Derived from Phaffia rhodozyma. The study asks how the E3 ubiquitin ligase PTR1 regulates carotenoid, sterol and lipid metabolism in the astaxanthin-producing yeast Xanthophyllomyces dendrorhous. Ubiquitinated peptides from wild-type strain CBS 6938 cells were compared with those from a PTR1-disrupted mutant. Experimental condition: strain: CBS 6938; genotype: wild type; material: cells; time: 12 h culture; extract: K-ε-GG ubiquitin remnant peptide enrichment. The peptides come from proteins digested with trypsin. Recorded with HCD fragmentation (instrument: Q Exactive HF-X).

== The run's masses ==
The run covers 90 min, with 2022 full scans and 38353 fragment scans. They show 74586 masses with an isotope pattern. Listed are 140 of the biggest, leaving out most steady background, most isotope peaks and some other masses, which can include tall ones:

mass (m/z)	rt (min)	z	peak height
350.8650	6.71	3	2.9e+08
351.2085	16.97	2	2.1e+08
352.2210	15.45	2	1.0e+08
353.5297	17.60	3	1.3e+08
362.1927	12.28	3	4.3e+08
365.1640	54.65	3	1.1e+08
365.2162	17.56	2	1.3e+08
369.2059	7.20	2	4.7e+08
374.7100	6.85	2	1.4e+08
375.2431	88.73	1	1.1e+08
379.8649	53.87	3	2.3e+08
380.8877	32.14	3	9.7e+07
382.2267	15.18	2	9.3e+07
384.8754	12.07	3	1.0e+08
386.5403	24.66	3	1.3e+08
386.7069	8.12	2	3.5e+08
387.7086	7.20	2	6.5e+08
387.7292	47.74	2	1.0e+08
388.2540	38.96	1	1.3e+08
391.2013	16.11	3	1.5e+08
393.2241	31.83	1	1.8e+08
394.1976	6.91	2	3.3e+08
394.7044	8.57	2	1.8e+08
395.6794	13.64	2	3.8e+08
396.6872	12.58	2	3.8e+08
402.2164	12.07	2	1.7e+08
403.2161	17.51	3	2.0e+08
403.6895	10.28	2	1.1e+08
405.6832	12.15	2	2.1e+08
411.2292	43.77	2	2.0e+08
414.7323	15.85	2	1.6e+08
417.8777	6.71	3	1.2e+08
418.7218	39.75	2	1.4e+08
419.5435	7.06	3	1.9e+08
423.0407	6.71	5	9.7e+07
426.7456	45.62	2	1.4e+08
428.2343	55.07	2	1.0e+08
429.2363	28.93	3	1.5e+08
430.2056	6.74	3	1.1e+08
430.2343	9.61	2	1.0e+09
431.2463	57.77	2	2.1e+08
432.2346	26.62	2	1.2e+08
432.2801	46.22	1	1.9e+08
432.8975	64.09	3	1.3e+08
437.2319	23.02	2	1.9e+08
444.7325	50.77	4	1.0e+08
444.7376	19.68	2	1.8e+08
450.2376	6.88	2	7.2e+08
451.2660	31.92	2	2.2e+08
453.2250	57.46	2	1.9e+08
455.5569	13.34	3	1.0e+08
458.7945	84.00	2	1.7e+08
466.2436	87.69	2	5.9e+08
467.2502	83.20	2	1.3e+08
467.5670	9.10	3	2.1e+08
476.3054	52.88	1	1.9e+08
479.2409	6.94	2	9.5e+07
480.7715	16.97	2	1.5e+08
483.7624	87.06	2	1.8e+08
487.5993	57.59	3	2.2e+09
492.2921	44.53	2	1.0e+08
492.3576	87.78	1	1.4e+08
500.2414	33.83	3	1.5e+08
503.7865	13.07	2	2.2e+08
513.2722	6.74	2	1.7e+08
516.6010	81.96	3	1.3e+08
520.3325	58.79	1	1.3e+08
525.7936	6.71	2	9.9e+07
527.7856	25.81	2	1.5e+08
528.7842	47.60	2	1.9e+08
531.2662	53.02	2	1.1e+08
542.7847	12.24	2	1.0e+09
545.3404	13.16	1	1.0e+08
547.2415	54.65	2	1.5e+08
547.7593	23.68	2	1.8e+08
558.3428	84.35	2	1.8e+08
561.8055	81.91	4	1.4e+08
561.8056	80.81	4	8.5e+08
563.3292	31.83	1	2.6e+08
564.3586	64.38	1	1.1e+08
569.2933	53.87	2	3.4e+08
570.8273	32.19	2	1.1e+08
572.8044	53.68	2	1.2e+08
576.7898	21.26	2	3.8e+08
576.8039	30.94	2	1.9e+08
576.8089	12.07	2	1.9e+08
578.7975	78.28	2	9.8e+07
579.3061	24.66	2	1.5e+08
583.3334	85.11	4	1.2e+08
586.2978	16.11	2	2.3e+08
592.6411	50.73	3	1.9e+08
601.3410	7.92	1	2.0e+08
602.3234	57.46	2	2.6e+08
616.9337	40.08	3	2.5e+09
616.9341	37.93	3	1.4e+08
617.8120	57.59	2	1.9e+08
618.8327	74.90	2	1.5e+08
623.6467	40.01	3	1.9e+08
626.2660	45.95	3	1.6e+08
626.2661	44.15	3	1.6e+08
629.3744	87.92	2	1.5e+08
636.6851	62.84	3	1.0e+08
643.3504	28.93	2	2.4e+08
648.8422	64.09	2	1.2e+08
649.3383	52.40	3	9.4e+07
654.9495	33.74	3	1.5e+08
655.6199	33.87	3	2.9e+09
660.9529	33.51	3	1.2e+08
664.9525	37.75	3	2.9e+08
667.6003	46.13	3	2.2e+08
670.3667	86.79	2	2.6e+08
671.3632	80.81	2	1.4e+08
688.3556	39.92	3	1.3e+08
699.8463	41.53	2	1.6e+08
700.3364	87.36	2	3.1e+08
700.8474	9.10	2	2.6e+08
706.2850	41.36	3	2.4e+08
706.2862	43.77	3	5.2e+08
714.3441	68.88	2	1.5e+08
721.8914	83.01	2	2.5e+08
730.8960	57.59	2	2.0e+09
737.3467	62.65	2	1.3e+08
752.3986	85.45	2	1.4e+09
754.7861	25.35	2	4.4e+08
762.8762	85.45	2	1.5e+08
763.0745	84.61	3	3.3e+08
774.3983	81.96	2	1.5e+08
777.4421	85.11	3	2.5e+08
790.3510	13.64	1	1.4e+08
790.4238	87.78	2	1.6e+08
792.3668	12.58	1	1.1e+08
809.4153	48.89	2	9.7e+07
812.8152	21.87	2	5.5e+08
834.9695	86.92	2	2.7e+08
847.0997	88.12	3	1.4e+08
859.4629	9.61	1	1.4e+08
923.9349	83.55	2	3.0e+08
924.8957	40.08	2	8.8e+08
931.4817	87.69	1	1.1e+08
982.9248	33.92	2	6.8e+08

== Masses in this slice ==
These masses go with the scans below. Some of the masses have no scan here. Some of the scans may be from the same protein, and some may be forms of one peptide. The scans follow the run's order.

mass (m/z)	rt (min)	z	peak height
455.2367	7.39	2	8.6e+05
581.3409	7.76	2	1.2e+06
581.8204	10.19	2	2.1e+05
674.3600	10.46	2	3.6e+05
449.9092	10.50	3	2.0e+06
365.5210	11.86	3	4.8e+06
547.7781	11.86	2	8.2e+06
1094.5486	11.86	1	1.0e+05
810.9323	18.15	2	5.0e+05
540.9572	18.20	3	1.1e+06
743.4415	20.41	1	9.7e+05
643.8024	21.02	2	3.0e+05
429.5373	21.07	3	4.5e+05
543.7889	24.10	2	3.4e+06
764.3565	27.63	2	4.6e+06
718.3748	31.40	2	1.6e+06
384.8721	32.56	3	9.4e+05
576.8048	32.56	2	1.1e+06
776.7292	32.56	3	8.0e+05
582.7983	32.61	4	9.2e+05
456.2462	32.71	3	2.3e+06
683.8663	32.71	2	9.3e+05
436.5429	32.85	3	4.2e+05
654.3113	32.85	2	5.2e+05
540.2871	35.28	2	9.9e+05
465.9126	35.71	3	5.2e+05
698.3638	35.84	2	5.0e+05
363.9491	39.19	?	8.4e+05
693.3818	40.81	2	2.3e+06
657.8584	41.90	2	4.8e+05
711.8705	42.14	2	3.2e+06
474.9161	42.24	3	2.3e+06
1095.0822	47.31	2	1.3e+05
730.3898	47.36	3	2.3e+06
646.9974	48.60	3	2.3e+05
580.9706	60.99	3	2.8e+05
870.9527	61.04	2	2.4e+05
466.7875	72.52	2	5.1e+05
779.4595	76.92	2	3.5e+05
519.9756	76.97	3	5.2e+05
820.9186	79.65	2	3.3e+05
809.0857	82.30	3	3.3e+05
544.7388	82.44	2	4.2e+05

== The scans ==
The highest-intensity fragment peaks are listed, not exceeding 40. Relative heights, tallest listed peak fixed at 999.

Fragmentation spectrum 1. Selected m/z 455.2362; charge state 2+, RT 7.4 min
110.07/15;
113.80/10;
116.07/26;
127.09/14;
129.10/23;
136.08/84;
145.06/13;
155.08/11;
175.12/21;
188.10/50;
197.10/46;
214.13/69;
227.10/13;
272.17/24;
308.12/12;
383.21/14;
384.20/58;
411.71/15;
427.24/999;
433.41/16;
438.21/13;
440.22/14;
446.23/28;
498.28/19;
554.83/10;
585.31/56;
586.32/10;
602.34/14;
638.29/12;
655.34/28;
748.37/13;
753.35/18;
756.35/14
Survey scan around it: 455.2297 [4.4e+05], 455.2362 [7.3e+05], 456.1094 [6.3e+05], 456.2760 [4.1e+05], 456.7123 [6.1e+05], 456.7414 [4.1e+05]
Ion assignments: 175.12: y1 +R, 272.17: y2 +P, 602.34: y5 +SSR, 383.21: y6 2+ +Y, 411.71: y7 2+ +G, 145.06: b2 +SG, 308.12: b3 +Y, 638.29: b6 +SSR, 498.28: y4-NH3, 585.31: y5-NH3, 748.37: y6-NH3, 446.23: parent-H2O 2+, 136.08: imm(Y)
Top hit: SGYSSRPR
Probability: 0.80
Protein: Transcriptional regulator SNIP1, contains FHA domain (A0A0F7SWK2, Phaffia rhodozyma), if the peptide is right

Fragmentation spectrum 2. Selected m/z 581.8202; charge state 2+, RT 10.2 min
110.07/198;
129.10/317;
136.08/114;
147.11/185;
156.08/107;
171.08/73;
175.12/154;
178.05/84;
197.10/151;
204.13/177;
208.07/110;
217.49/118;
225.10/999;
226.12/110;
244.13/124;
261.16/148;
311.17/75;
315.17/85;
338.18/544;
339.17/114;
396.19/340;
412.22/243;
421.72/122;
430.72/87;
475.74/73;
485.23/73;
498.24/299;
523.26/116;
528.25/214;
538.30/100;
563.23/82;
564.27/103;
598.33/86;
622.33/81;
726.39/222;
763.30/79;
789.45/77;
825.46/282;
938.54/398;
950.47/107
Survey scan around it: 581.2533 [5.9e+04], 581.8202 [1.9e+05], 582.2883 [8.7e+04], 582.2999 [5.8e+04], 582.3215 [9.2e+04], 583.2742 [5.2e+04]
Ion assignments: 147.11: y1 +K, 204.13: y2 +G, 598.33: y6, 726.39: y8 +GA, 825.46: y9 +V, 938.54: y10 +L, 538.30: y11 2+ +H, 225.10: b2 +SH, 338.18: b3 +L, 430.72: b9 2+, 129.10: y1-H2O, 421.72: b9-H2O 2+, 197.10: a2, 315.17: internal SAVG, 110.07: imm(H)
Top hit: SHLVGAHSAVGK
Probability: 0.99
Protein: Probable electron transfer flavoprotein subunit alpha (A0A0F7SQY0, Phaffia rhodozyma)

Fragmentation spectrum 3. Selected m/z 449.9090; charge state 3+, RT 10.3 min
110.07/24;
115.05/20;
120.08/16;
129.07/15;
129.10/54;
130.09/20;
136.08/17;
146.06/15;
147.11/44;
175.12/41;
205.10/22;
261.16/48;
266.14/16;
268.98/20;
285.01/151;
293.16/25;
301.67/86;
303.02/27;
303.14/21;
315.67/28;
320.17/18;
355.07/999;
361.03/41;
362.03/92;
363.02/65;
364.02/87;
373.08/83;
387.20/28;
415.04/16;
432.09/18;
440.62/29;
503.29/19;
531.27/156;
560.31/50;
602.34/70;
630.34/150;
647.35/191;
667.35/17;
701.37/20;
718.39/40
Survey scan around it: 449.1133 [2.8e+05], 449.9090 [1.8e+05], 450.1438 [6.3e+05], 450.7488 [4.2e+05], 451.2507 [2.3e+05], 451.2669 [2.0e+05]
Ion assignments: 147.11: y1 +K, 261.16: y3 +GG, 503.29: y4 +K[GG], 560.31: y5 +G, 647.35: y6 +S, 718.39: y7 +A, 320.17: b2 +YR, 531.27: b4 +PN, 266.14: b4 2+, 630.34: b5 +V, 315.67: b5 2+, 701.37: b6 +A, 129.10: y1-H2O, 130.09: y1-NH3, 303.14: b2-NH3, 602.34: a5, 387.20: internal SGK[GG], 136.08: imm(Y)
Top hit: YRPNVASGK[GG]GGK
Probability: 0.99
Protein: chitin synthase (A0A0F7SY79, Phaffia rhodozyma)

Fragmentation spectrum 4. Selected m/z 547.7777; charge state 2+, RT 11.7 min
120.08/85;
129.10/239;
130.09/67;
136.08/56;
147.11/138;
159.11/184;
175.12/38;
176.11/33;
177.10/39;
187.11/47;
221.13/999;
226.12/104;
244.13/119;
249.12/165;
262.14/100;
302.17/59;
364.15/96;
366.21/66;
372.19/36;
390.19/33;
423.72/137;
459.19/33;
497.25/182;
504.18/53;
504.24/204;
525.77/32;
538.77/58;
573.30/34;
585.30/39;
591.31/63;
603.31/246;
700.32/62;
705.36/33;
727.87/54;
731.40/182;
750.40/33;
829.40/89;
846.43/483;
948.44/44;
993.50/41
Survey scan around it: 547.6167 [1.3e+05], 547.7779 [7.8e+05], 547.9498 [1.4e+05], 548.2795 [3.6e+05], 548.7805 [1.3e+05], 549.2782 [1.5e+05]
Ion assignments: 147.11: y1 +K, 262.14: y2 +D, 390.19: y3 +Q, 504.24: y4 +N, 603.31: y5 +V, 731.40: y6 +K, 366.21: y6 2+, 846.43: y7 +D, 423.72: y7 2+, 993.50: y8 +F, 497.25: y8 2+, 249.12: b2 +TF, 364.15: b3 +D, 591.31: b5 +KV, 705.36: b6 +N, 948.44: b8 +QD, 129.10: y1-H2O, 130.09: y1-NH3, 244.13: y2-H2O, 372.19: y3-H2O, 585.30: y5-H2O, 829.40: y7-NH3, 573.30: b5-H2O, 221.13: a2, 538.77: parent-H2O 2+, 120.08: imm(F)
Top hit: TFDKVNQDK
Probability: 0.99
Protein: Acyl carrier protein (A0A0F7SHM8, Phaffia rhodozyma)

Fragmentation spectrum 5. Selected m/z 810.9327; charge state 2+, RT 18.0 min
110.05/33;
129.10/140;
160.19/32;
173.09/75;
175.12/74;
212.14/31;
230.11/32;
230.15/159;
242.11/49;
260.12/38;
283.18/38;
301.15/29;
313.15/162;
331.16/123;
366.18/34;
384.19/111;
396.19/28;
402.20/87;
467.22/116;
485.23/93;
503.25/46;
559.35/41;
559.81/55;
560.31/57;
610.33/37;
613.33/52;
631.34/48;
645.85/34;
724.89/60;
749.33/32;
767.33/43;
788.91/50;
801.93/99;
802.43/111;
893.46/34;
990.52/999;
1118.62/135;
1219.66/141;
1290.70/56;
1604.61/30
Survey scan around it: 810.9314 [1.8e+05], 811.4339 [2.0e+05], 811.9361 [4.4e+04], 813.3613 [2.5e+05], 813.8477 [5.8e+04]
Ion assignments: 175.12: y1 +R, 893.46: y9, 990.52: y10 +P, 1118.62: y11 +K, 559.81: y11 2+, 1219.66: y12 +T, 610.33: y12 2+, 1290.70: y13 +A, 645.85: y13 2+, 724.89: y15 2+ +SA, 173.09: b2 +TA, 260.12: b3 +S, 331.16: b4 +A, 402.20: b5 +A, 503.25: b6 +T, 631.34: b7 +K, 242.11: b3-H2O, 313.15: b4-H2O, 384.19: b5-H2O, 485.23: b6-H2O, 613.33: b7-H2O, 801.93: parent-H2O 2+, 212.14: internal TK-H2O, 230.11: internal ASA, 230.15: internal TK, 301.15: internal ASAA, 560.31: y11 2+ M+1, 802.43: parent-H2O 2+ M+1
Top hit: TASAATKPTTSATSAVR
Probability: 0.99
Protein: M protein repeat protein (A0A0F7SW18, Phaffia rhodozyma)

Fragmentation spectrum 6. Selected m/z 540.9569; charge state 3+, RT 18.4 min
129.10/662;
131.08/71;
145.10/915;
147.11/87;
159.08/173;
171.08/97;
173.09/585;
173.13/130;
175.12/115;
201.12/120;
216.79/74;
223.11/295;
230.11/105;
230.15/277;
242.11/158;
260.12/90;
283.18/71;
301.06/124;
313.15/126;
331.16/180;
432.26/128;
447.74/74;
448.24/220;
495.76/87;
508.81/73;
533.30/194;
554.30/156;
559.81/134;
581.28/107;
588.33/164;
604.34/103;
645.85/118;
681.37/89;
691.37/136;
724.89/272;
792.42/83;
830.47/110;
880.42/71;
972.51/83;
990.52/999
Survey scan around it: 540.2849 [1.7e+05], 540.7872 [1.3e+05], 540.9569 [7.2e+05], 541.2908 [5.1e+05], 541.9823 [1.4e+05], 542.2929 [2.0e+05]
Same neutral mass as scan 5, in a different charge state and at about the same time. Recurring here: that scan's b2, b3, b4, y1, y10, y11 2+, y13 2+ and y15 2+.
Ion assignments: 175.12: y1 +R, 432.26: y4 +SAV, 533.30: y5 +T, 604.34: y6 +A, 691.37: y7 +S, 792.42: y8 +T, 990.52: y10 +PT, 495.76: y10 2+, 559.81: y11 2+ +K, 645.85: y13 2+ +AT, 681.37: y14 2+ +A, 724.89: y15 2+ +S, 173.09: b2 +TA, 260.12: b3 +S, 331.16: b4 +A, 972.51: y10-H2O, 242.11: b3-H2O, 313.15: b4-H2O, 145.10: a2, 131.08: internal AS-CO, 159.08: internal AS, 230.11: internal ASA, 230.15: internal TK
Top hit: TASAATKPTTSATSAVR
Probability: 0.99
Protein: M protein repeat protein (A0A0F7SW18, Phaffia rhodozyma)

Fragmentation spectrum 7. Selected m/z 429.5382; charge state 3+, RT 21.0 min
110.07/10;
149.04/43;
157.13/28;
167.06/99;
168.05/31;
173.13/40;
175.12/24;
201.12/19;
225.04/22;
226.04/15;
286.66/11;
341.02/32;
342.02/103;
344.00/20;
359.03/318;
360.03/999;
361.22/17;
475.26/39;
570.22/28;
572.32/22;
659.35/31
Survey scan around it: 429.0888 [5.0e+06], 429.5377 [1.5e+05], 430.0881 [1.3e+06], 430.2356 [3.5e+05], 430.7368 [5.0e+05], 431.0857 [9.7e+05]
Ion assignments: 175.12: y1 +R, 361.22: y3 +SV, 475.26: y4 +N, 570.22: b5, 110.07: imm(H)
Top hit: TSHEDIENSVR
Probability: 0.90
Protein: M protein repeat protein (A0A0F7SW18, Phaffia rhodozyma)

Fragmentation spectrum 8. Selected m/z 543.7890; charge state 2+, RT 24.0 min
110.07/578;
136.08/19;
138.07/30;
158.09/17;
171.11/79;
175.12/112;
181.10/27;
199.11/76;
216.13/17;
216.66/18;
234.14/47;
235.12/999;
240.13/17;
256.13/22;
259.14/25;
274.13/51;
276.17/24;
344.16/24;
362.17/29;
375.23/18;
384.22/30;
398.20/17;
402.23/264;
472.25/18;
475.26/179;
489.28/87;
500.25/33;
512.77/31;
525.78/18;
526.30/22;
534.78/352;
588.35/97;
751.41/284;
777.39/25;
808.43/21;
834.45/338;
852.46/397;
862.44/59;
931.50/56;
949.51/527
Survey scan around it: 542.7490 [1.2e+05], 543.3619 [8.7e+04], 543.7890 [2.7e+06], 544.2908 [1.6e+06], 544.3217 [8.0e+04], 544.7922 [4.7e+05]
Ion assignments: 175.12: y1 +R, 276.17: y2 +T, 375.23: y3 +V, 489.28: y4 +N, 588.35: y5 +V, 751.41: y6 +Y, 852.46: y7 +T, 949.51: y8 +P, 475.26: y8 2+, 235.12: b2 +HP, 158.09: y1-NH3, 259.14: y2-NH3, 472.25: y4-NH3, 834.45: y7-H2O, 931.50: y8-H2O, 534.78: parent-H2O 2+, 171.11: internal PT-CO, 181.10: internal PT-H2O, 199.11: internal PT, 344.16: internal PTY-H2O, 362.17: internal PTY, 110.07: imm(H), 136.08: imm(Y)
Top hit: HPTYVNVTR
Probability: 0.99
Protein: Gtp-binding protein ypt3 (A0A0F7SW34, Phaffia rhodozyma)

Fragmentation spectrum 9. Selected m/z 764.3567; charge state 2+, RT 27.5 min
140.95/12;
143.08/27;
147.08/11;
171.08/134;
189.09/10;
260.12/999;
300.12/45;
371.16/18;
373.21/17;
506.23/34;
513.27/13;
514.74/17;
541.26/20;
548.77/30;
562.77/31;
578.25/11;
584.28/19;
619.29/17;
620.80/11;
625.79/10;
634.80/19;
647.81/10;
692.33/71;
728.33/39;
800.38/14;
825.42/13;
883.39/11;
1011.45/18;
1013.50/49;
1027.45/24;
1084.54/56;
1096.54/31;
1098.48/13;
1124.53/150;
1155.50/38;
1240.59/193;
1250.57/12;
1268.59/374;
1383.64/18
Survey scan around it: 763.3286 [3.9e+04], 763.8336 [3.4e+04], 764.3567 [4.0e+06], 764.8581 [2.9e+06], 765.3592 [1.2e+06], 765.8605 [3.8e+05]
Ion assignments: no assignments
Top hit: unknown

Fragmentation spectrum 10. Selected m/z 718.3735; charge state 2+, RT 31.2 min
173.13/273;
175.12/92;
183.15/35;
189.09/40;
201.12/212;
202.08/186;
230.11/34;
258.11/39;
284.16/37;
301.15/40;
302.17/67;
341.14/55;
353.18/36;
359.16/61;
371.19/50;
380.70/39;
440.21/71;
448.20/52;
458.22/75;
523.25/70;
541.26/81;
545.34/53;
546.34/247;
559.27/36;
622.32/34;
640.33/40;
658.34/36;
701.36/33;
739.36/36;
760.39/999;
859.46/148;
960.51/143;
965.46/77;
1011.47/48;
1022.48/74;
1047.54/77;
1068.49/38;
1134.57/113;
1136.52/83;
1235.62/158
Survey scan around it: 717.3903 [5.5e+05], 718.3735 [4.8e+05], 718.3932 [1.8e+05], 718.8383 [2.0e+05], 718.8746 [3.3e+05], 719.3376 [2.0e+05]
Ion assignments: 175.12: y1 +R, 760.39: y8, 380.70: y8 2+, 859.46: y9 +V, 960.51: y10 +T, 1047.54: y11 +S, 1134.57: y12 +S, 1235.62: y13 +T, 201.12: b2 +TV, 302.17: b3 +T, 284.16: b3-H2O, 371.19: b4-H2O, 458.22: b5-H2O, 559.27: b6-H2O, 658.34: b7-H2O, 173.13: a2, 189.09: internal TS, 230.11: internal SAA
Top hit: TVTSSTVPSAATSAR
Probability: 0.99
Protein: M protein repeat protein (A0A0F7SW18, Phaffia rhodozyma)
Probable second peptide in the scan: SNVNGPETNDVYK [z=2] - 202.08: b2, 301.15: b3, 739.36: y6, 965.46: y8, 1022.48: y9, 1136.52: y10

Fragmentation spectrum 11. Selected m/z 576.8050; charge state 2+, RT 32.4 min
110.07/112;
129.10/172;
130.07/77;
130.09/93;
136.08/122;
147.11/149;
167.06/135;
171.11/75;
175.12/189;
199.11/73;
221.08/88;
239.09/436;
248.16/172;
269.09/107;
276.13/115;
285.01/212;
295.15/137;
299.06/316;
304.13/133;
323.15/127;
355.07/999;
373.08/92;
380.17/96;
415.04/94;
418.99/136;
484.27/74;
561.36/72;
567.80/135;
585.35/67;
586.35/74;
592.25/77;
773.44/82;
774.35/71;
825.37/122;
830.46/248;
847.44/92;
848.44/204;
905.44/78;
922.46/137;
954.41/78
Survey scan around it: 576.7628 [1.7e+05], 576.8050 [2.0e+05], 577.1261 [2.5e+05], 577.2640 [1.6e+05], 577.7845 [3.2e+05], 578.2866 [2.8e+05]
Ion assignments: 147.11: y1 +K, 248.16: y2 +T, 561.36: y5 +LSL, 773.44: y7 +PD, 830.46: y8 +G, 484.27: y9 2+ +H, 323.15: b4, 380.17: b5 +G, 592.25: b7 +PD, 905.44: b10 +LSL, 129.10: y1-H2O, 130.09: y1-NH3, 774.35: b9-H2O, 295.15: a4, 567.80: parent-H2O 2+, 110.07: imm(H)
Top hit: AGGHGPDLSLTK
Probability: 0.99
Protein: Acyl carrier protein (A0A0F7SHM8, Phaffia rhodozyma)

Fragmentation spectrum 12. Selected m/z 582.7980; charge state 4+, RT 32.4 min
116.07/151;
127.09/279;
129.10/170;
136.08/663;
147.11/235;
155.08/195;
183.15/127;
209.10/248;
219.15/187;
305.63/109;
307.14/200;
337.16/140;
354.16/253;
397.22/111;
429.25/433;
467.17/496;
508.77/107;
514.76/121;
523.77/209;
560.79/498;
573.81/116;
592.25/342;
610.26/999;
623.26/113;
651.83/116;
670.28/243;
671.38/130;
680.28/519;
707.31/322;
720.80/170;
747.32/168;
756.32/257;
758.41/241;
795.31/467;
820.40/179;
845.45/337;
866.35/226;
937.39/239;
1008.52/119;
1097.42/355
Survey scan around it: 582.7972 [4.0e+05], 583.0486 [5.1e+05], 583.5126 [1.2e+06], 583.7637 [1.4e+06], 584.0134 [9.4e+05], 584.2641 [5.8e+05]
Ion assignments: 147.11: y1 +K, 429.25: y4 +GPQ, 671.38: y5 +K[GG], 758.41: y6 +S, 845.45: y7 +S, 1008.52: y8 +Y, 155.08: b2 +GP, 129.10: y1-H2O, 651.83: b13-H2O 2+, 820.40: b16-H2O 2+, 127.09: a2, 397.22: internal K[GG]GP, 136.08: imm(Y)
Top hit: GPNGPNRPQLSTTYSSK[GG]GPQK
Probability: 0.90
Protein: chitin synthase (A0A0F7SY79, Phaffia rhodozyma)

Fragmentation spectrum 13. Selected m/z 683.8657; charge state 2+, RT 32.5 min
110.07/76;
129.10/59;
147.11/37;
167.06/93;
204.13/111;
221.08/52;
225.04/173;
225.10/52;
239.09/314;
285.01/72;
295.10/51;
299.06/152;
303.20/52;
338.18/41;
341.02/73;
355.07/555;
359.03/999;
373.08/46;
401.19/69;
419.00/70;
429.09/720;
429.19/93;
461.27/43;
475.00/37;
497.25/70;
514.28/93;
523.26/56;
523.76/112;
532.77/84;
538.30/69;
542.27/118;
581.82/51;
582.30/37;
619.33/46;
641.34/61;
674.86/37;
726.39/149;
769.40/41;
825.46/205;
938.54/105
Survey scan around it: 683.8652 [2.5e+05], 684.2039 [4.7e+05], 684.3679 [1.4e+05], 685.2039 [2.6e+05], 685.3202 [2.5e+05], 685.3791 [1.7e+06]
Relative to scan 2, the neutral mass is about 204.09 Da heavier. The peaks in common include that scan's y1, y2, y8, y9, y10 and y11 2+. Moved by the same mass, divided by the ion's charge: that scan's b2 to 429.19 (b4 here), b3 to 542.27 (b5 here), b9 2+ to 532.77 (b11 2+ here).
Ion assignments: 147.11: y1 +K, 204.13: y2 +G, 303.20: y3 +V, 461.27: y5 +SA, 726.39: y8 +GAH, 825.46: y9 +V, 938.54: y10 +L, 538.30: y11 2+ +H, 581.82: y12 2+ +S, 429.19: b4, 542.27: b5 +L, 641.34: b6 +V, 769.40: b8 +GA, 497.25: b10 2+ +HS, 532.77: b11 2+ +A, 582.30: b12 2+ +V, 129.10: y1-H2O, 523.76: b11-H2O 2+, 401.19: a4, 514.28: a5, 674.86: parent-H2O 2+, 338.18: internal SHL, 110.07: imm(H)
Top hit: GFSHLVGAHSAVGK
Probability: 0.99
Protein: Probable electron transfer flavoprotein subunit alpha (A0A0F7SQY0, Phaffia rhodozyma)

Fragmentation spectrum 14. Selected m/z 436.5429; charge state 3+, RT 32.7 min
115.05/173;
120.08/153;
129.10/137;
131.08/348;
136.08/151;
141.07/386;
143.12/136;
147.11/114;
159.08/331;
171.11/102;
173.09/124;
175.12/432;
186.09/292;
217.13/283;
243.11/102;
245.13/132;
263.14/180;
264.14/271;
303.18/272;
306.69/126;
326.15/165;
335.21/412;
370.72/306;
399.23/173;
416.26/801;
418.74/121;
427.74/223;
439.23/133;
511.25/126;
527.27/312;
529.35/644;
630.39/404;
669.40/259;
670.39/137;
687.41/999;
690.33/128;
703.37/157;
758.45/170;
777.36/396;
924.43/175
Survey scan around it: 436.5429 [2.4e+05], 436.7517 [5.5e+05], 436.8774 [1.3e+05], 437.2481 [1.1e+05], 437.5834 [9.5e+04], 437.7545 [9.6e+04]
Ion assignments: 175.12: y1 +R, 527.27: y5, 690.33: y6 +Y, 777.36: y7 +S, 924.43: y8 +F, 511.25: y9 2+ +P, 159.08: b2 +SA, 141.07: b2-H2O, 131.08: a2, 120.08: imm(F), 136.08: imm(Y)
Top hit: SAQPFSYGSAHR
Probability: 0.99
Protein: WW domain (A0A0F7SG57, Phaffia rhodozyma)

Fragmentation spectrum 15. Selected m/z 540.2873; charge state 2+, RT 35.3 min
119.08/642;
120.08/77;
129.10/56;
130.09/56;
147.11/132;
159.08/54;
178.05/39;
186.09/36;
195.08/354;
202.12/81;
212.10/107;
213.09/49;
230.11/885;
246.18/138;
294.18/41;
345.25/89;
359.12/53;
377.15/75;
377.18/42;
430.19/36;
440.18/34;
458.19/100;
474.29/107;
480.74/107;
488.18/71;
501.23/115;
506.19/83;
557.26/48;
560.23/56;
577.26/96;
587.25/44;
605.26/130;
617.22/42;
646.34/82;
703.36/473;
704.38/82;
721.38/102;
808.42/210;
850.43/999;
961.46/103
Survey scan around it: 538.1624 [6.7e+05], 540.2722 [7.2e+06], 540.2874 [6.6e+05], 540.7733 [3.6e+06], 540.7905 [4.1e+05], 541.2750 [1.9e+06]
Ion assignments: 721.38: y7, 808.42: y8 +S, 159.08: b2 +TG, 646.34: y6-H2O, 703.36: y7-H2O
Top hit: TGLSGTSLTSR
Probability: 0.90
Protein: M protein repeat protein (A0A0F7SW18, Phaffia rhodozyma)
Probable second peptide in the scan: TQFGGDEVVK [z=2] - 147.11: y1, 230.11: b2, 246.18: y2, 345.25: y3, 377.18: b3, 474.29: y4, 850.43: y8

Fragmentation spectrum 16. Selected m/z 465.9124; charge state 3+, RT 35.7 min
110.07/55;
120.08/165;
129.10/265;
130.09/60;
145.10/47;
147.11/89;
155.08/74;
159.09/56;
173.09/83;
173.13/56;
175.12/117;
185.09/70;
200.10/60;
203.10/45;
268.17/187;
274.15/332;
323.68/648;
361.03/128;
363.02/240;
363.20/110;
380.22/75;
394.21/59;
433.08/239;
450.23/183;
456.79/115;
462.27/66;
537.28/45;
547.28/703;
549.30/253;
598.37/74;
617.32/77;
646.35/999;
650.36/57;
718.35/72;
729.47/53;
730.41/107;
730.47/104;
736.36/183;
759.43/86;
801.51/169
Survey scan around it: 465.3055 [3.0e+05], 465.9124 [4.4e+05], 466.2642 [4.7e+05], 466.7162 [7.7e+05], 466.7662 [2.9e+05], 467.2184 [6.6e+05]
Ion assignments: 175.12: y1 +R, 363.20: y3 +TS, 450.23: y4 +S, 547.28: y5 +P, 274.15: y5 2+, 736.36: b6, 718.35: b6-H2O, 120.08: imm(F)
Top hit: SK[GG]GTTFLPSTSR
Probability: 0.90
Protein: chitin synthase (A0A0F7SY79, Phaffia rhodozyma)

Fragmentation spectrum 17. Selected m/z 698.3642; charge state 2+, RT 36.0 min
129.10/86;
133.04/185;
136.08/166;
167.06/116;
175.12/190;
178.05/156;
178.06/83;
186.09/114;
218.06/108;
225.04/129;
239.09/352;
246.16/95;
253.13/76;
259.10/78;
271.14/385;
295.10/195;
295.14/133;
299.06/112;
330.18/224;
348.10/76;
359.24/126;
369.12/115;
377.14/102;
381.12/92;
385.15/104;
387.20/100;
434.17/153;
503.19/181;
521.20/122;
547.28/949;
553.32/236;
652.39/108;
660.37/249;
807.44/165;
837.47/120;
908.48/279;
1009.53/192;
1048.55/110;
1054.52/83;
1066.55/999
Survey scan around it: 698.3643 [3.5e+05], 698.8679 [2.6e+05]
Ion assignments: 175.12: y1 +R, 547.28: y5, 660.37: y6 +L, 807.44: y7 +F, 908.48: y8 +T, 1009.53: y9 +T, 1066.55: y10 +G, 330.18: b2 +SK[GG], 387.20: b3 +G, 1048.55: y10-H2O
Top hit: SK[GG]GTTFLPSTSR
Probability: 0.99
Protein: chitin synthase (A0A0F7SY79, Phaffia rhodozyma)

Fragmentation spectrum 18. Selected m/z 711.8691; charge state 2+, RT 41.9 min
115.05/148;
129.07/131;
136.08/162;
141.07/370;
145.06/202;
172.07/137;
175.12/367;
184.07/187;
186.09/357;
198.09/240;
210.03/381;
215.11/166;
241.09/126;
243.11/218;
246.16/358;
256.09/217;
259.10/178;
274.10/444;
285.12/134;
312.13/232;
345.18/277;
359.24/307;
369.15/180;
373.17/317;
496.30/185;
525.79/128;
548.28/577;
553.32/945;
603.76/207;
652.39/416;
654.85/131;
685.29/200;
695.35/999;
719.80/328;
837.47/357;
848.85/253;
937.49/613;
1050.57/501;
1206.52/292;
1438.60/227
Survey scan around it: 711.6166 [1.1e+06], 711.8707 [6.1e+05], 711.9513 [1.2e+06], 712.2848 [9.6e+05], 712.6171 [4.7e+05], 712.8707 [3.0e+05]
Ion assignments: 175.12: y1 +R, 548.28: y5, 695.35: y6 +F, 937.49: y7 +K[GG], 1050.57: y8 +L, 525.79: y8 2+, 274.10: b3 +ASD, 373.17: b4 +V, 141.07: b2-H2O, 256.09: b3-H2O, 345.18: a4
Top hit: ASDVLK[GG]FGQSTR
Probability: 0.99
Protein: Transcriptional regulator SNIP1, contains FHA domain (A0A0F7SWK2, Phaffia rhodozyma)

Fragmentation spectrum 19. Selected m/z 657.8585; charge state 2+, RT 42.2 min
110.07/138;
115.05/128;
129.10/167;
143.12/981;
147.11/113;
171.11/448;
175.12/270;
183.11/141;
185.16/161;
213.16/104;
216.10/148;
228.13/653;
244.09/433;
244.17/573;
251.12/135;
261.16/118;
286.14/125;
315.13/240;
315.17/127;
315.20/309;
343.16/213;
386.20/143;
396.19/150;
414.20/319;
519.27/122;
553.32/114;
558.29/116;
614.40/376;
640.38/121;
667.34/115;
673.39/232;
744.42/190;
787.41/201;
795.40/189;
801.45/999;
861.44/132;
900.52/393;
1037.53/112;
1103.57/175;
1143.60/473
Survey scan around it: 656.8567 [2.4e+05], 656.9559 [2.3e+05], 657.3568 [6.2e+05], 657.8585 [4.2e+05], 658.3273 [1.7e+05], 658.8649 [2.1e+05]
Ion assignments: no assignments
Top hit: no confident match
Some peaks fit a peptide that may have been co-isolated: AVGGEVGASSALAPK [z=2] - 147.11: y1, 171.11: b2, 228.13: b3, 244.17: y2, 315.20: y3, 414.20: b5, 673.39: y7, 744.42: y8, 801.45: y9, 900.52: y10, 1143.60: y13

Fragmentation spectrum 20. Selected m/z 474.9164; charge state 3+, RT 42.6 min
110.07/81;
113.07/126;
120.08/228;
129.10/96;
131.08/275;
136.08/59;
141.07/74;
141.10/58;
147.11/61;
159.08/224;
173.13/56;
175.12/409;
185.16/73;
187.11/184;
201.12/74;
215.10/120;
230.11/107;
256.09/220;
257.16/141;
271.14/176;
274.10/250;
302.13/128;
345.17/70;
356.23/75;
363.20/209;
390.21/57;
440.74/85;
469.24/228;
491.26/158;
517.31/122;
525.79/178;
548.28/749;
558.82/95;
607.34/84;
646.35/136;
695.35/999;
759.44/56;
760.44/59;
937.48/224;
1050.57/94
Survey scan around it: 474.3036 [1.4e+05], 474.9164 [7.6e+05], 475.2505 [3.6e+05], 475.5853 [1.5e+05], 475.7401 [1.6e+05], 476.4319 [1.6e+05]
The same neutral mass as scan 18, at another charge. The peaks in common include that scan's b3, y1, y5, y6, y7, y8 and y8 2+.
Ion assignments: 175.12: y1 +R, 363.20: y3 +ST, 491.26: y4 +Q, 548.28: y5 +G, 695.35: y6 +F, 937.48: y7 +K[GG], 469.24: y7 2+, 1050.57: y8 +L, 525.79: y8 2+, 159.08: b2 +AS, 274.10: b3 +D, 141.07: b2-H2O, 256.09: b3-H2O, 131.08: a2, 187.11: internal DV-CO, 215.10: internal DV, 302.13: internal SDV, 356.23: internal LK[GG], 390.21: internal K[GG]F, 120.08: imm(F)
Top hit: ASDVLK[GG]FGQSTR
Probability: 0.99
Protein: Transcriptional regulator SNIP1, contains FHA domain (A0A0F7SWK2, Phaffia rhodozyma)

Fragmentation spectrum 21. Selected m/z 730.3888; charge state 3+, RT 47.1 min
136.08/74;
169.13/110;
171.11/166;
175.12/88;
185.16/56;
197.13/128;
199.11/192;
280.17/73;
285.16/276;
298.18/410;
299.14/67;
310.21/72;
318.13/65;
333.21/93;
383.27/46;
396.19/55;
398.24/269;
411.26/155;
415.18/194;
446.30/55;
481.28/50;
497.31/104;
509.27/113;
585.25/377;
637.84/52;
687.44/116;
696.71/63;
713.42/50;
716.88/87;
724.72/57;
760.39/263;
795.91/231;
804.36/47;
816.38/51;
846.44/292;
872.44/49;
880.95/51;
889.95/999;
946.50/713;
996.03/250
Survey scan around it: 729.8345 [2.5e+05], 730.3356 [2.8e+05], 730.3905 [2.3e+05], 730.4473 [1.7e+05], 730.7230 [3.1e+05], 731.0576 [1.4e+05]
Ion assignments: 175.12: y1 +R, 946.50: y10, 637.84: y13 2+ +ATR, 716.88: y15 2+ +SA, 760.39: y16 2+ +S, 795.91: y17 2+ +A, 846.44: y18 2+ +T, 889.95: y19 2+ +S, 996.03: y21 2+ +VL, 696.71: y22 3+ +P, 199.11: b2 +TP, 298.18: b3 +V, 411.26: b4 +L, 880.95: y19-H2O 2+, 280.17: b3-H2O, 171.11: a2, 383.27: a4, 724.72: parent-NH3 3+, 169.13: internal PV-CO, 197.13: internal PV, 310.21: internal PVL
Top hit: TPVLSTASSAATRPSASTSAAVR
Probability: 0.90
Protein: M protein repeat protein (A0A0F7SW18, Phaffia rhodozyma)

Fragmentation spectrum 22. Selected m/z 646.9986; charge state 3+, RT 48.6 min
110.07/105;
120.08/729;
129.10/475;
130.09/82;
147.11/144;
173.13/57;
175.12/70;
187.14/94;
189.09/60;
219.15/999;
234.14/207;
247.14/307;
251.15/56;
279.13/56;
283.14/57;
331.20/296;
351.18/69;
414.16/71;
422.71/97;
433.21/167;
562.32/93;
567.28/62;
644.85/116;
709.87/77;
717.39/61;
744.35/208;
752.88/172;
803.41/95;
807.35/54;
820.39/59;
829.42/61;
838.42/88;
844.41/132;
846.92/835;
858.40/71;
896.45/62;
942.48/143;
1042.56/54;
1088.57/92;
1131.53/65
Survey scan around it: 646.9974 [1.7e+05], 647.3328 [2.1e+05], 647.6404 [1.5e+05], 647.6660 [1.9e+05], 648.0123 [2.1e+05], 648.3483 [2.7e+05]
Ion assignments: 147.11: y1 +K, 234.14: y2 +S, 562.32: y6, 1088.57: y11, 644.85: y13 2+ +TV, 752.88: y15 2+ +SE, 803.41: y16 2+ +T, 846.92: y17 2+ +S, 896.45: y18 2+ +V, 247.14: b2 +FV, 129.10: y1-H2O, 130.09: y1-NH3, 844.41: b17-H2O 2+, 219.15: a2, 189.09: internal ST, 120.08: imm(F)
Top hit: FVSTSETVSARPDLGSASK
Probability: 0.99
Protein: Probable electron transfer flavoprotein subunit alpha (A0A0F7SQY0, Phaffia rhodozyma)

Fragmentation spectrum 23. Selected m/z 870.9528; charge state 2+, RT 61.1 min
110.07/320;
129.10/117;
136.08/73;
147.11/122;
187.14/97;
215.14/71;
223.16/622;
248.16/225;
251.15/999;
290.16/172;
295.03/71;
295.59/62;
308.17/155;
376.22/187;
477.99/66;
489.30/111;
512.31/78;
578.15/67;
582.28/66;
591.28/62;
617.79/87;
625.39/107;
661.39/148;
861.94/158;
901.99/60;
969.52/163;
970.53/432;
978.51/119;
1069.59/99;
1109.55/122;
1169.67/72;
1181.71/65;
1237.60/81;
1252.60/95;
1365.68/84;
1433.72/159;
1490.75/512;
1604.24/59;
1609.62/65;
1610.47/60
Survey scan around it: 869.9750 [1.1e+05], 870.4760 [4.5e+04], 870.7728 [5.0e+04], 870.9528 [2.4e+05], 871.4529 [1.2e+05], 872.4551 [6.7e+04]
Ion assignments: 147.11: y1 +K, 248.16: y2 +T, 376.22: y4 +GA, 489.30: y5 +L, 661.39: y7 +TA, 978.51: y10 +TTD, 1109.55: y11 +M, 1237.60: y12 +Q, 1433.72: y14 +PV, 1490.75: y15 +G, 251.15: b2 +HL, 308.17: b3 +G, 591.28: b11 2+, 1252.60: b12 +A, 1365.68: b13 +L, 129.10: y1-H2O, 290.16: b3-H2O, 582.28: b11-H2O 2+, 617.79: b12-H2O 2+, 223.16: a2, 861.94: parent-H2O 2+, 110.07: imm(H)
Top hit: HLGPVQMTTDTALGATK
Probability: 0.99
Protein: SAM-dependent RNA methyltransferase, predicted (A0A0F7SKH7, Phaffia rhodozyma)

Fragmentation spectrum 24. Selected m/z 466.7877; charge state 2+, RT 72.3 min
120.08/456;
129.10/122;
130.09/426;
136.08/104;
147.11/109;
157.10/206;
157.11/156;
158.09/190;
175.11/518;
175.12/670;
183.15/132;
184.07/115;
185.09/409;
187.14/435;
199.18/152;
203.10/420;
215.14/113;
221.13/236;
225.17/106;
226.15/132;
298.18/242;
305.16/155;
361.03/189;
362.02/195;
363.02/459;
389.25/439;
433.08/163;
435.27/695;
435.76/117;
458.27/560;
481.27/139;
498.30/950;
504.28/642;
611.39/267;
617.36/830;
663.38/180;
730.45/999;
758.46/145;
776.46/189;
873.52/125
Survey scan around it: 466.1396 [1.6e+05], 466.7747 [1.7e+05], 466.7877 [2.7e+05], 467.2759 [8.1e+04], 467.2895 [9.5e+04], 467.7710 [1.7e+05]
Ion assignments: 175.12: y1 +R, 435.27: y3 +IF, 663.38: y5 +LD, 776.46: y6 +I, 498.30: b4, 611.39: b5 +I, 758.46: b6 +F, 157.11: y1-H2O, 158.09: y1-NH3, 305.16: y2-NH3, 481.27: b4-NH3, 458.27: parent-NH3 2+, 120.08: imm(F)
Top hit: RILDIFR
Probability: 0.55
Other contenders: RLIDLFR 0.30; RLIDIFR 0.10
Protein: Acyl carrier protein (A0A0F7SHM8, Phaffia rhodozyma)

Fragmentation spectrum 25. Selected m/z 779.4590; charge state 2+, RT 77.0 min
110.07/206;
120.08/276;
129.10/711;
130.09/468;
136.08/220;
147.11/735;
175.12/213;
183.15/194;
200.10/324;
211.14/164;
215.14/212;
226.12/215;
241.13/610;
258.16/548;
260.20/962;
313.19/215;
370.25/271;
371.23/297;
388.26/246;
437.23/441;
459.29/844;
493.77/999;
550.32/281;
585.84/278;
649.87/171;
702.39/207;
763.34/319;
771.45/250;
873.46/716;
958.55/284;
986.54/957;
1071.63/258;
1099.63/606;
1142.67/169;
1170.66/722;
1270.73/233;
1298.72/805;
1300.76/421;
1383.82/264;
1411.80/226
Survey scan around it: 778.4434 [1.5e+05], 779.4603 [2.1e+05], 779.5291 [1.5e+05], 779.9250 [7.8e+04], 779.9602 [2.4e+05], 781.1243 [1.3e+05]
Ion assignments: 147.11: y1 +K, 260.20: y2 +I, 388.26: y3 +Q, 459.29: y4 +A, 1300.76: y12, 258.16: b2 +TR, 702.39: b6, 873.46: b8 +GN, 437.23: b8 2+, 986.54: b9 +I, 493.77: b9 2+, 1099.63: b10 +I, 550.32: b10 2+, 1170.66: b11 +A, 585.84: b11 2+, 1298.72: b12 +Q, 649.87: b12 2+, 1411.80: b13 +I, 129.10: y1-H2O, 130.09: y1-NH3, 370.25: y3-H2O, 371.23: y3-NH3, 241.13: b2-NH3, 958.55: a9, 1071.63: a10, 1142.67: a11, 1270.73: a12, 1383.82: a13, 183.15: internal PI-CO, 200.10: internal AQ, 211.14: internal PI, 313.19: internal IAQ, 136.08: imm(Y)
Top hit: TRPIYAGNIIAQIK
Probability: 0.99
Protein: Probable electron transfer flavoprotein subunit alpha (A0A0F7SQY0, Phaffia rhodozyma)

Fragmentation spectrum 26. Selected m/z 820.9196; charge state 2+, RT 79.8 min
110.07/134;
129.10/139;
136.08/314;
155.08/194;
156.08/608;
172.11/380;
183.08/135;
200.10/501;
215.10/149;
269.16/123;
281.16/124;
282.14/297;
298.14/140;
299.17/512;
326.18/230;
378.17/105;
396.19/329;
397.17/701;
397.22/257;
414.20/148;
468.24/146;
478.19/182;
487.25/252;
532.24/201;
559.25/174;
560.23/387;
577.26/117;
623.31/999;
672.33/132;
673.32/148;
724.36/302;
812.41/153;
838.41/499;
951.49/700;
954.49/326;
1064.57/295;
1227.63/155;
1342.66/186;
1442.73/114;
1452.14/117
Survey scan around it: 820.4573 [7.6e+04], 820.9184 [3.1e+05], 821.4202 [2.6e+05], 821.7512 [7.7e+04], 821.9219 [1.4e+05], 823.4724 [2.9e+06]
Ion assignments: 156.08: y1 +H, 269.16: y2 +L, 326.18: y3 +G, 397.22: y4 +A, 623.31: y6 +PE, 724.36: y7 +T, 838.41: y8 +N, 951.49: y9 +I, 1064.57: y10 +I, 1227.63: y11 +Y, 1342.66: y12 +D, 200.10: b2 +QA, 299.17: b3 +V, 414.20: b4 +D, 577.26: b5 +Y, 183.08: b2-NH3, 281.16: b3-H2O, 282.14: b3-NH3, 396.19: b4-H2O, 397.17: b4-NH3, 559.25: b5-H2O, 560.23: b5-NH3, 672.33: b6-H2O, 673.32: b6-NH3, 172.11: a2, 812.41: parent-NH3 2+, 215.10: internal VD, 298.14: internal PEA, 378.17: internal VDY, 468.24: internal PEAGL, 110.07: imm(H), 136.08: imm(Y)
Top hit: QAVDYIINTPEAGLH
Probability: 0.99
Protein: Acyl carrier protein (A0A0F7SHM8, Phaffia rhodozyma)

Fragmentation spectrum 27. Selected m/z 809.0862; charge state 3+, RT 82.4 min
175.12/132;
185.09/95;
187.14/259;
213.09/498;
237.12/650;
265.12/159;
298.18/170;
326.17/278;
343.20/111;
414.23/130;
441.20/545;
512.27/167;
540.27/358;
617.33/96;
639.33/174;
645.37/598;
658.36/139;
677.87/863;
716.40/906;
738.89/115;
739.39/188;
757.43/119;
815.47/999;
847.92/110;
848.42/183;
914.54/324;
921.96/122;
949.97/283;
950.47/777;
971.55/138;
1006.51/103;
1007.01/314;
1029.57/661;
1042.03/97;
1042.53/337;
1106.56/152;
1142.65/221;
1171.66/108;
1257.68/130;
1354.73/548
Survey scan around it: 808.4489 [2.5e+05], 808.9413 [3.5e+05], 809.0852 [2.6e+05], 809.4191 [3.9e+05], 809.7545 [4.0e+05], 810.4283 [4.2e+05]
Ion assignments: 175.12: y1 +R, 738.89: y16 2+, 847.92: y18 2+ +SM, 949.97: y20 2+ +GF, 1006.51: y21 2+ +L, 1042.03: y22 2+ +A, 343.20: b3 +TLQ, 414.23: b4 +A, 326.17: b3-NH3, 187.14: a2, 739.39: y16 2+ M+1, 848.42: y18 2+ M+1
Top hit: TLQALGFSMPRPPPATSAAGGAGNR
Probability: 0.90
Protein: General transcription and DNA repair factor IIH subunit TFB4 (A0A0F7STR4, Phaffia rhodozyma)
Probable second peptide in the scan: TYPDIDVVAGNVVTR [z=2] - 265.12: b2, 645.37: y6, 716.40: y7, 815.47: y8, 914.54: y9, 1029.57: y10, 1142.65: y11, 1257.68: y12, 1354.73: y13

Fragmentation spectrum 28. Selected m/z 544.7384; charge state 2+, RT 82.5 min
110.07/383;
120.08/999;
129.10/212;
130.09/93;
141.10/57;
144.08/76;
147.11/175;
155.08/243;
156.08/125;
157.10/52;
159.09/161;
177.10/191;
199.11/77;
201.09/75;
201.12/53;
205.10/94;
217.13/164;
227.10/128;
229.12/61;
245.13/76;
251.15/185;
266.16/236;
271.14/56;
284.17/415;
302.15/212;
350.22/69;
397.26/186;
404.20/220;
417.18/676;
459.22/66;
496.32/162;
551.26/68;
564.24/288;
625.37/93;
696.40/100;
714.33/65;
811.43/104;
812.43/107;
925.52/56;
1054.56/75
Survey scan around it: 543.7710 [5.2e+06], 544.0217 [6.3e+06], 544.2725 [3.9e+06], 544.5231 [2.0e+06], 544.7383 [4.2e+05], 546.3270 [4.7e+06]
Ion assignments: 147.11: y1 +K, 404.20: y3 +PC[Carbamidomethyl], 551.26: y4 +F, 714.33: y5 +Y, 129.10: y1-H2O, 130.09: y1-NH3, 120.08: imm(F), 159.09: imm(W)
Top hit: MGWYFPC[Carbamidomethyl]K
Probability: 0.98
Protein: chitin synthase (A0A0F7SY79, Phaffia rhodozyma)

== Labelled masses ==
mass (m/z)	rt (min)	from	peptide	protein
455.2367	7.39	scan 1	SGYSSRPR (uncertain)	Transcriptional regulator SNIP1, contains FHA domain (A0A0F7SWK2), if the peptide is right
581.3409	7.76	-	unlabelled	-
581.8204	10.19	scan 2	SHLVGAHSAVGK	Probable electron transfer flavoprotein subunit alpha (A0A0F7SQY0)
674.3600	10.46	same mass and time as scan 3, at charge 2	YRPNVASGK[GG]GGK	chitin synthase (A0A0F7SY79)
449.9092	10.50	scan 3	YRPNVASGK[GG]GGK	chitin synthase (A0A0F7SY79)
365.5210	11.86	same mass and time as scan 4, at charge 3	TFDKVNQDK	Acyl carrier protein (A0A0F7SHM8)
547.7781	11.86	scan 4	TFDKVNQDK	Acyl carrier protein (A0A0F7SHM8)
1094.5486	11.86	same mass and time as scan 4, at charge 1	TFDKVNQDK	Acyl carrier protein (A0A0F7SHM8)
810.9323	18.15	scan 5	TASAATKPTTSATSAVR	M protein repeat protein (A0A0F7SW18)
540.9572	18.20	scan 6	TASAATKPTTSATSAVR	M protein repeat protein (A0A0F7SW18)
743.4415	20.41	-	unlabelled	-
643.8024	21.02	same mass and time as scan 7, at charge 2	TSHEDIENSVR	M protein repeat protein (A0A0F7SW18)
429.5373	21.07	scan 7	TSHEDIENSVR	M protein repeat protein (A0A0F7SW18)
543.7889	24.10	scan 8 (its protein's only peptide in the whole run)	HPTYVNVTR	Gtp-binding protein ypt3 (A0A0F7SW34) (rests on one peptide)
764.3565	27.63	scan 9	unlabelled	-
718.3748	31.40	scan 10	TVTSSTVPSAATSAR	M protein repeat protein (A0A0F7SW18)
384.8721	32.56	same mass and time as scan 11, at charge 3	AGGHGPDLSLTK	Acyl carrier protein (A0A0F7SHM8)
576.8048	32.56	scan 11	AGGHGPDLSLTK	Acyl carrier protein (A0A0F7SHM8)
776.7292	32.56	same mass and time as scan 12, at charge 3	GPNGPNRPQLSTTYSSK[GG]GPQK	chitin synthase (A0A0F7SY79)
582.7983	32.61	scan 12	GPNGPNRPQLSTTYSSK[GG]GPQK	chitin synthase (A0A0F7SY79)
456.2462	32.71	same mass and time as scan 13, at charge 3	GFSHLVGAHSAVGK	Probable electron transfer flavoprotein subunit alpha (A0A0F7SQY0)
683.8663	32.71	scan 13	GFSHLVGAHSAVGK	Probable electron transfer flavoprotein subunit alpha (A0A0F7SQY0)
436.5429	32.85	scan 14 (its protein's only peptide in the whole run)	SAQPFSYGSAHR	WW domain (A0A0F7SG57) (rests on one peptide)
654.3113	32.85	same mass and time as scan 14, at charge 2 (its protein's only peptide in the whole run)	SAQPFSYGSAHR	WW domain (A0A0F7SG57) (rests on one peptide)
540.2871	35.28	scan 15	TGLSGTSLTSR	M protein repeat protein (A0A0F7SW18)
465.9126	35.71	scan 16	SK[GG]GTTFLPSTSR	chitin synthase (A0A0F7SY79)
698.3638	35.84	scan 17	SK[GG]GTTFLPSTSR	chitin synthase (A0A0F7SY79)
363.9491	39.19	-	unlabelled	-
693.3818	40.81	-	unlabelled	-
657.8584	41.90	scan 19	unlabelled	-
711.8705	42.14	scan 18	ASDVLK[GG]FGQSTR	Transcriptional regulator SNIP1, contains FHA domain (A0A0F7SWK2)
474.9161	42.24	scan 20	ASDVLK[GG]FGQSTR	Transcriptional regulator SNIP1, contains FHA domain (A0A0F7SWK2)
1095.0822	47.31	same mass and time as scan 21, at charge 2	TPVLSTASSAATRPSASTSAAVR	M protein repeat protein (A0A0F7SW18)
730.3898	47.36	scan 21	TPVLSTASSAATRPSASTSAAVR	M protein repeat protein (A0A0F7SW18)
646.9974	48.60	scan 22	FVSTSETVSARPDLGSASK	Probable electron transfer flavoprotein subunit alpha (A0A0F7SQY0)
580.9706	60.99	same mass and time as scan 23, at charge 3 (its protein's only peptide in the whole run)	HLGPVQMTTDTALGATK	SAM-dependent RNA methyltransferase, predicted (A0A0F7SKH7) (rests on one peptide)
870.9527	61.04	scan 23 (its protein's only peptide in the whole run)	HLGPVQMTTDTALGATK	SAM-dependent RNA methyltransferase, predicted (A0A0F7SKH7) (rests on one peptide)
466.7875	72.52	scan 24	RILDIFR (I or L uncertain)	Acyl carrier protein (A0A0F7SHM8)
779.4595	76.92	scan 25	TRPIYAGNIIAQIK	Probable electron transfer flavoprotein subunit alpha (A0A0F7SQY0)
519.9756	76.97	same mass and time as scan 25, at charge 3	TRPIYAGNIIAQIK	Probable electron transfer flavoprotein subunit alpha (A0A0F7SQY0)
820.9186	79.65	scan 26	QAVDYIINTPEAGLH	Acyl carrier protein (A0A0F7SHM8)
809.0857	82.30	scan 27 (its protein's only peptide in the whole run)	TLQALGFSMPRPPPATSAAGGAGNR	General transcription and DNA repair factor IIH subunit TFB4 (A0A0F7STR4) (rests on one peptide)
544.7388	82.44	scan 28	MGWYFPC[Carbamidomethyl]K	chitin synthase (A0A0F7SY79)

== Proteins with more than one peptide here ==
- Scans 2, 13, 22 and 25: 4 peptides of Probable electron transfer flavoprotein subunit alpha (A0A0F7SQY0, Phaffia rhodozyma). These scans cover residues 116-129, 158-171 and 212-230 of its 351 residues.
- Scans 3, 12, 16, 17 and 28: 4 peptides of chitin synthase (A0A0F7SY79, Phaffia rhodozyma). These scans cover residues 51-71, 357-364 and 561-584 of its 1364 residues.
- Scans 4, 11, 24 and 26: 4 peptides of Acyl carrier protein (A0A0F7SHM8, Phaffia rhodozyma). These scans cover residues 44-55, 61-76 and 122-136 of its 136 residues.
- Scans 5, 6, 7, 10, 15 and 21: 5 peptides of M protein repeat protein (A0A0F7SW18, Phaffia rhodozyma). These scans cover residues 209-231, 251-267, 315-329, 365-375 and 840-850 of its 1112 residues.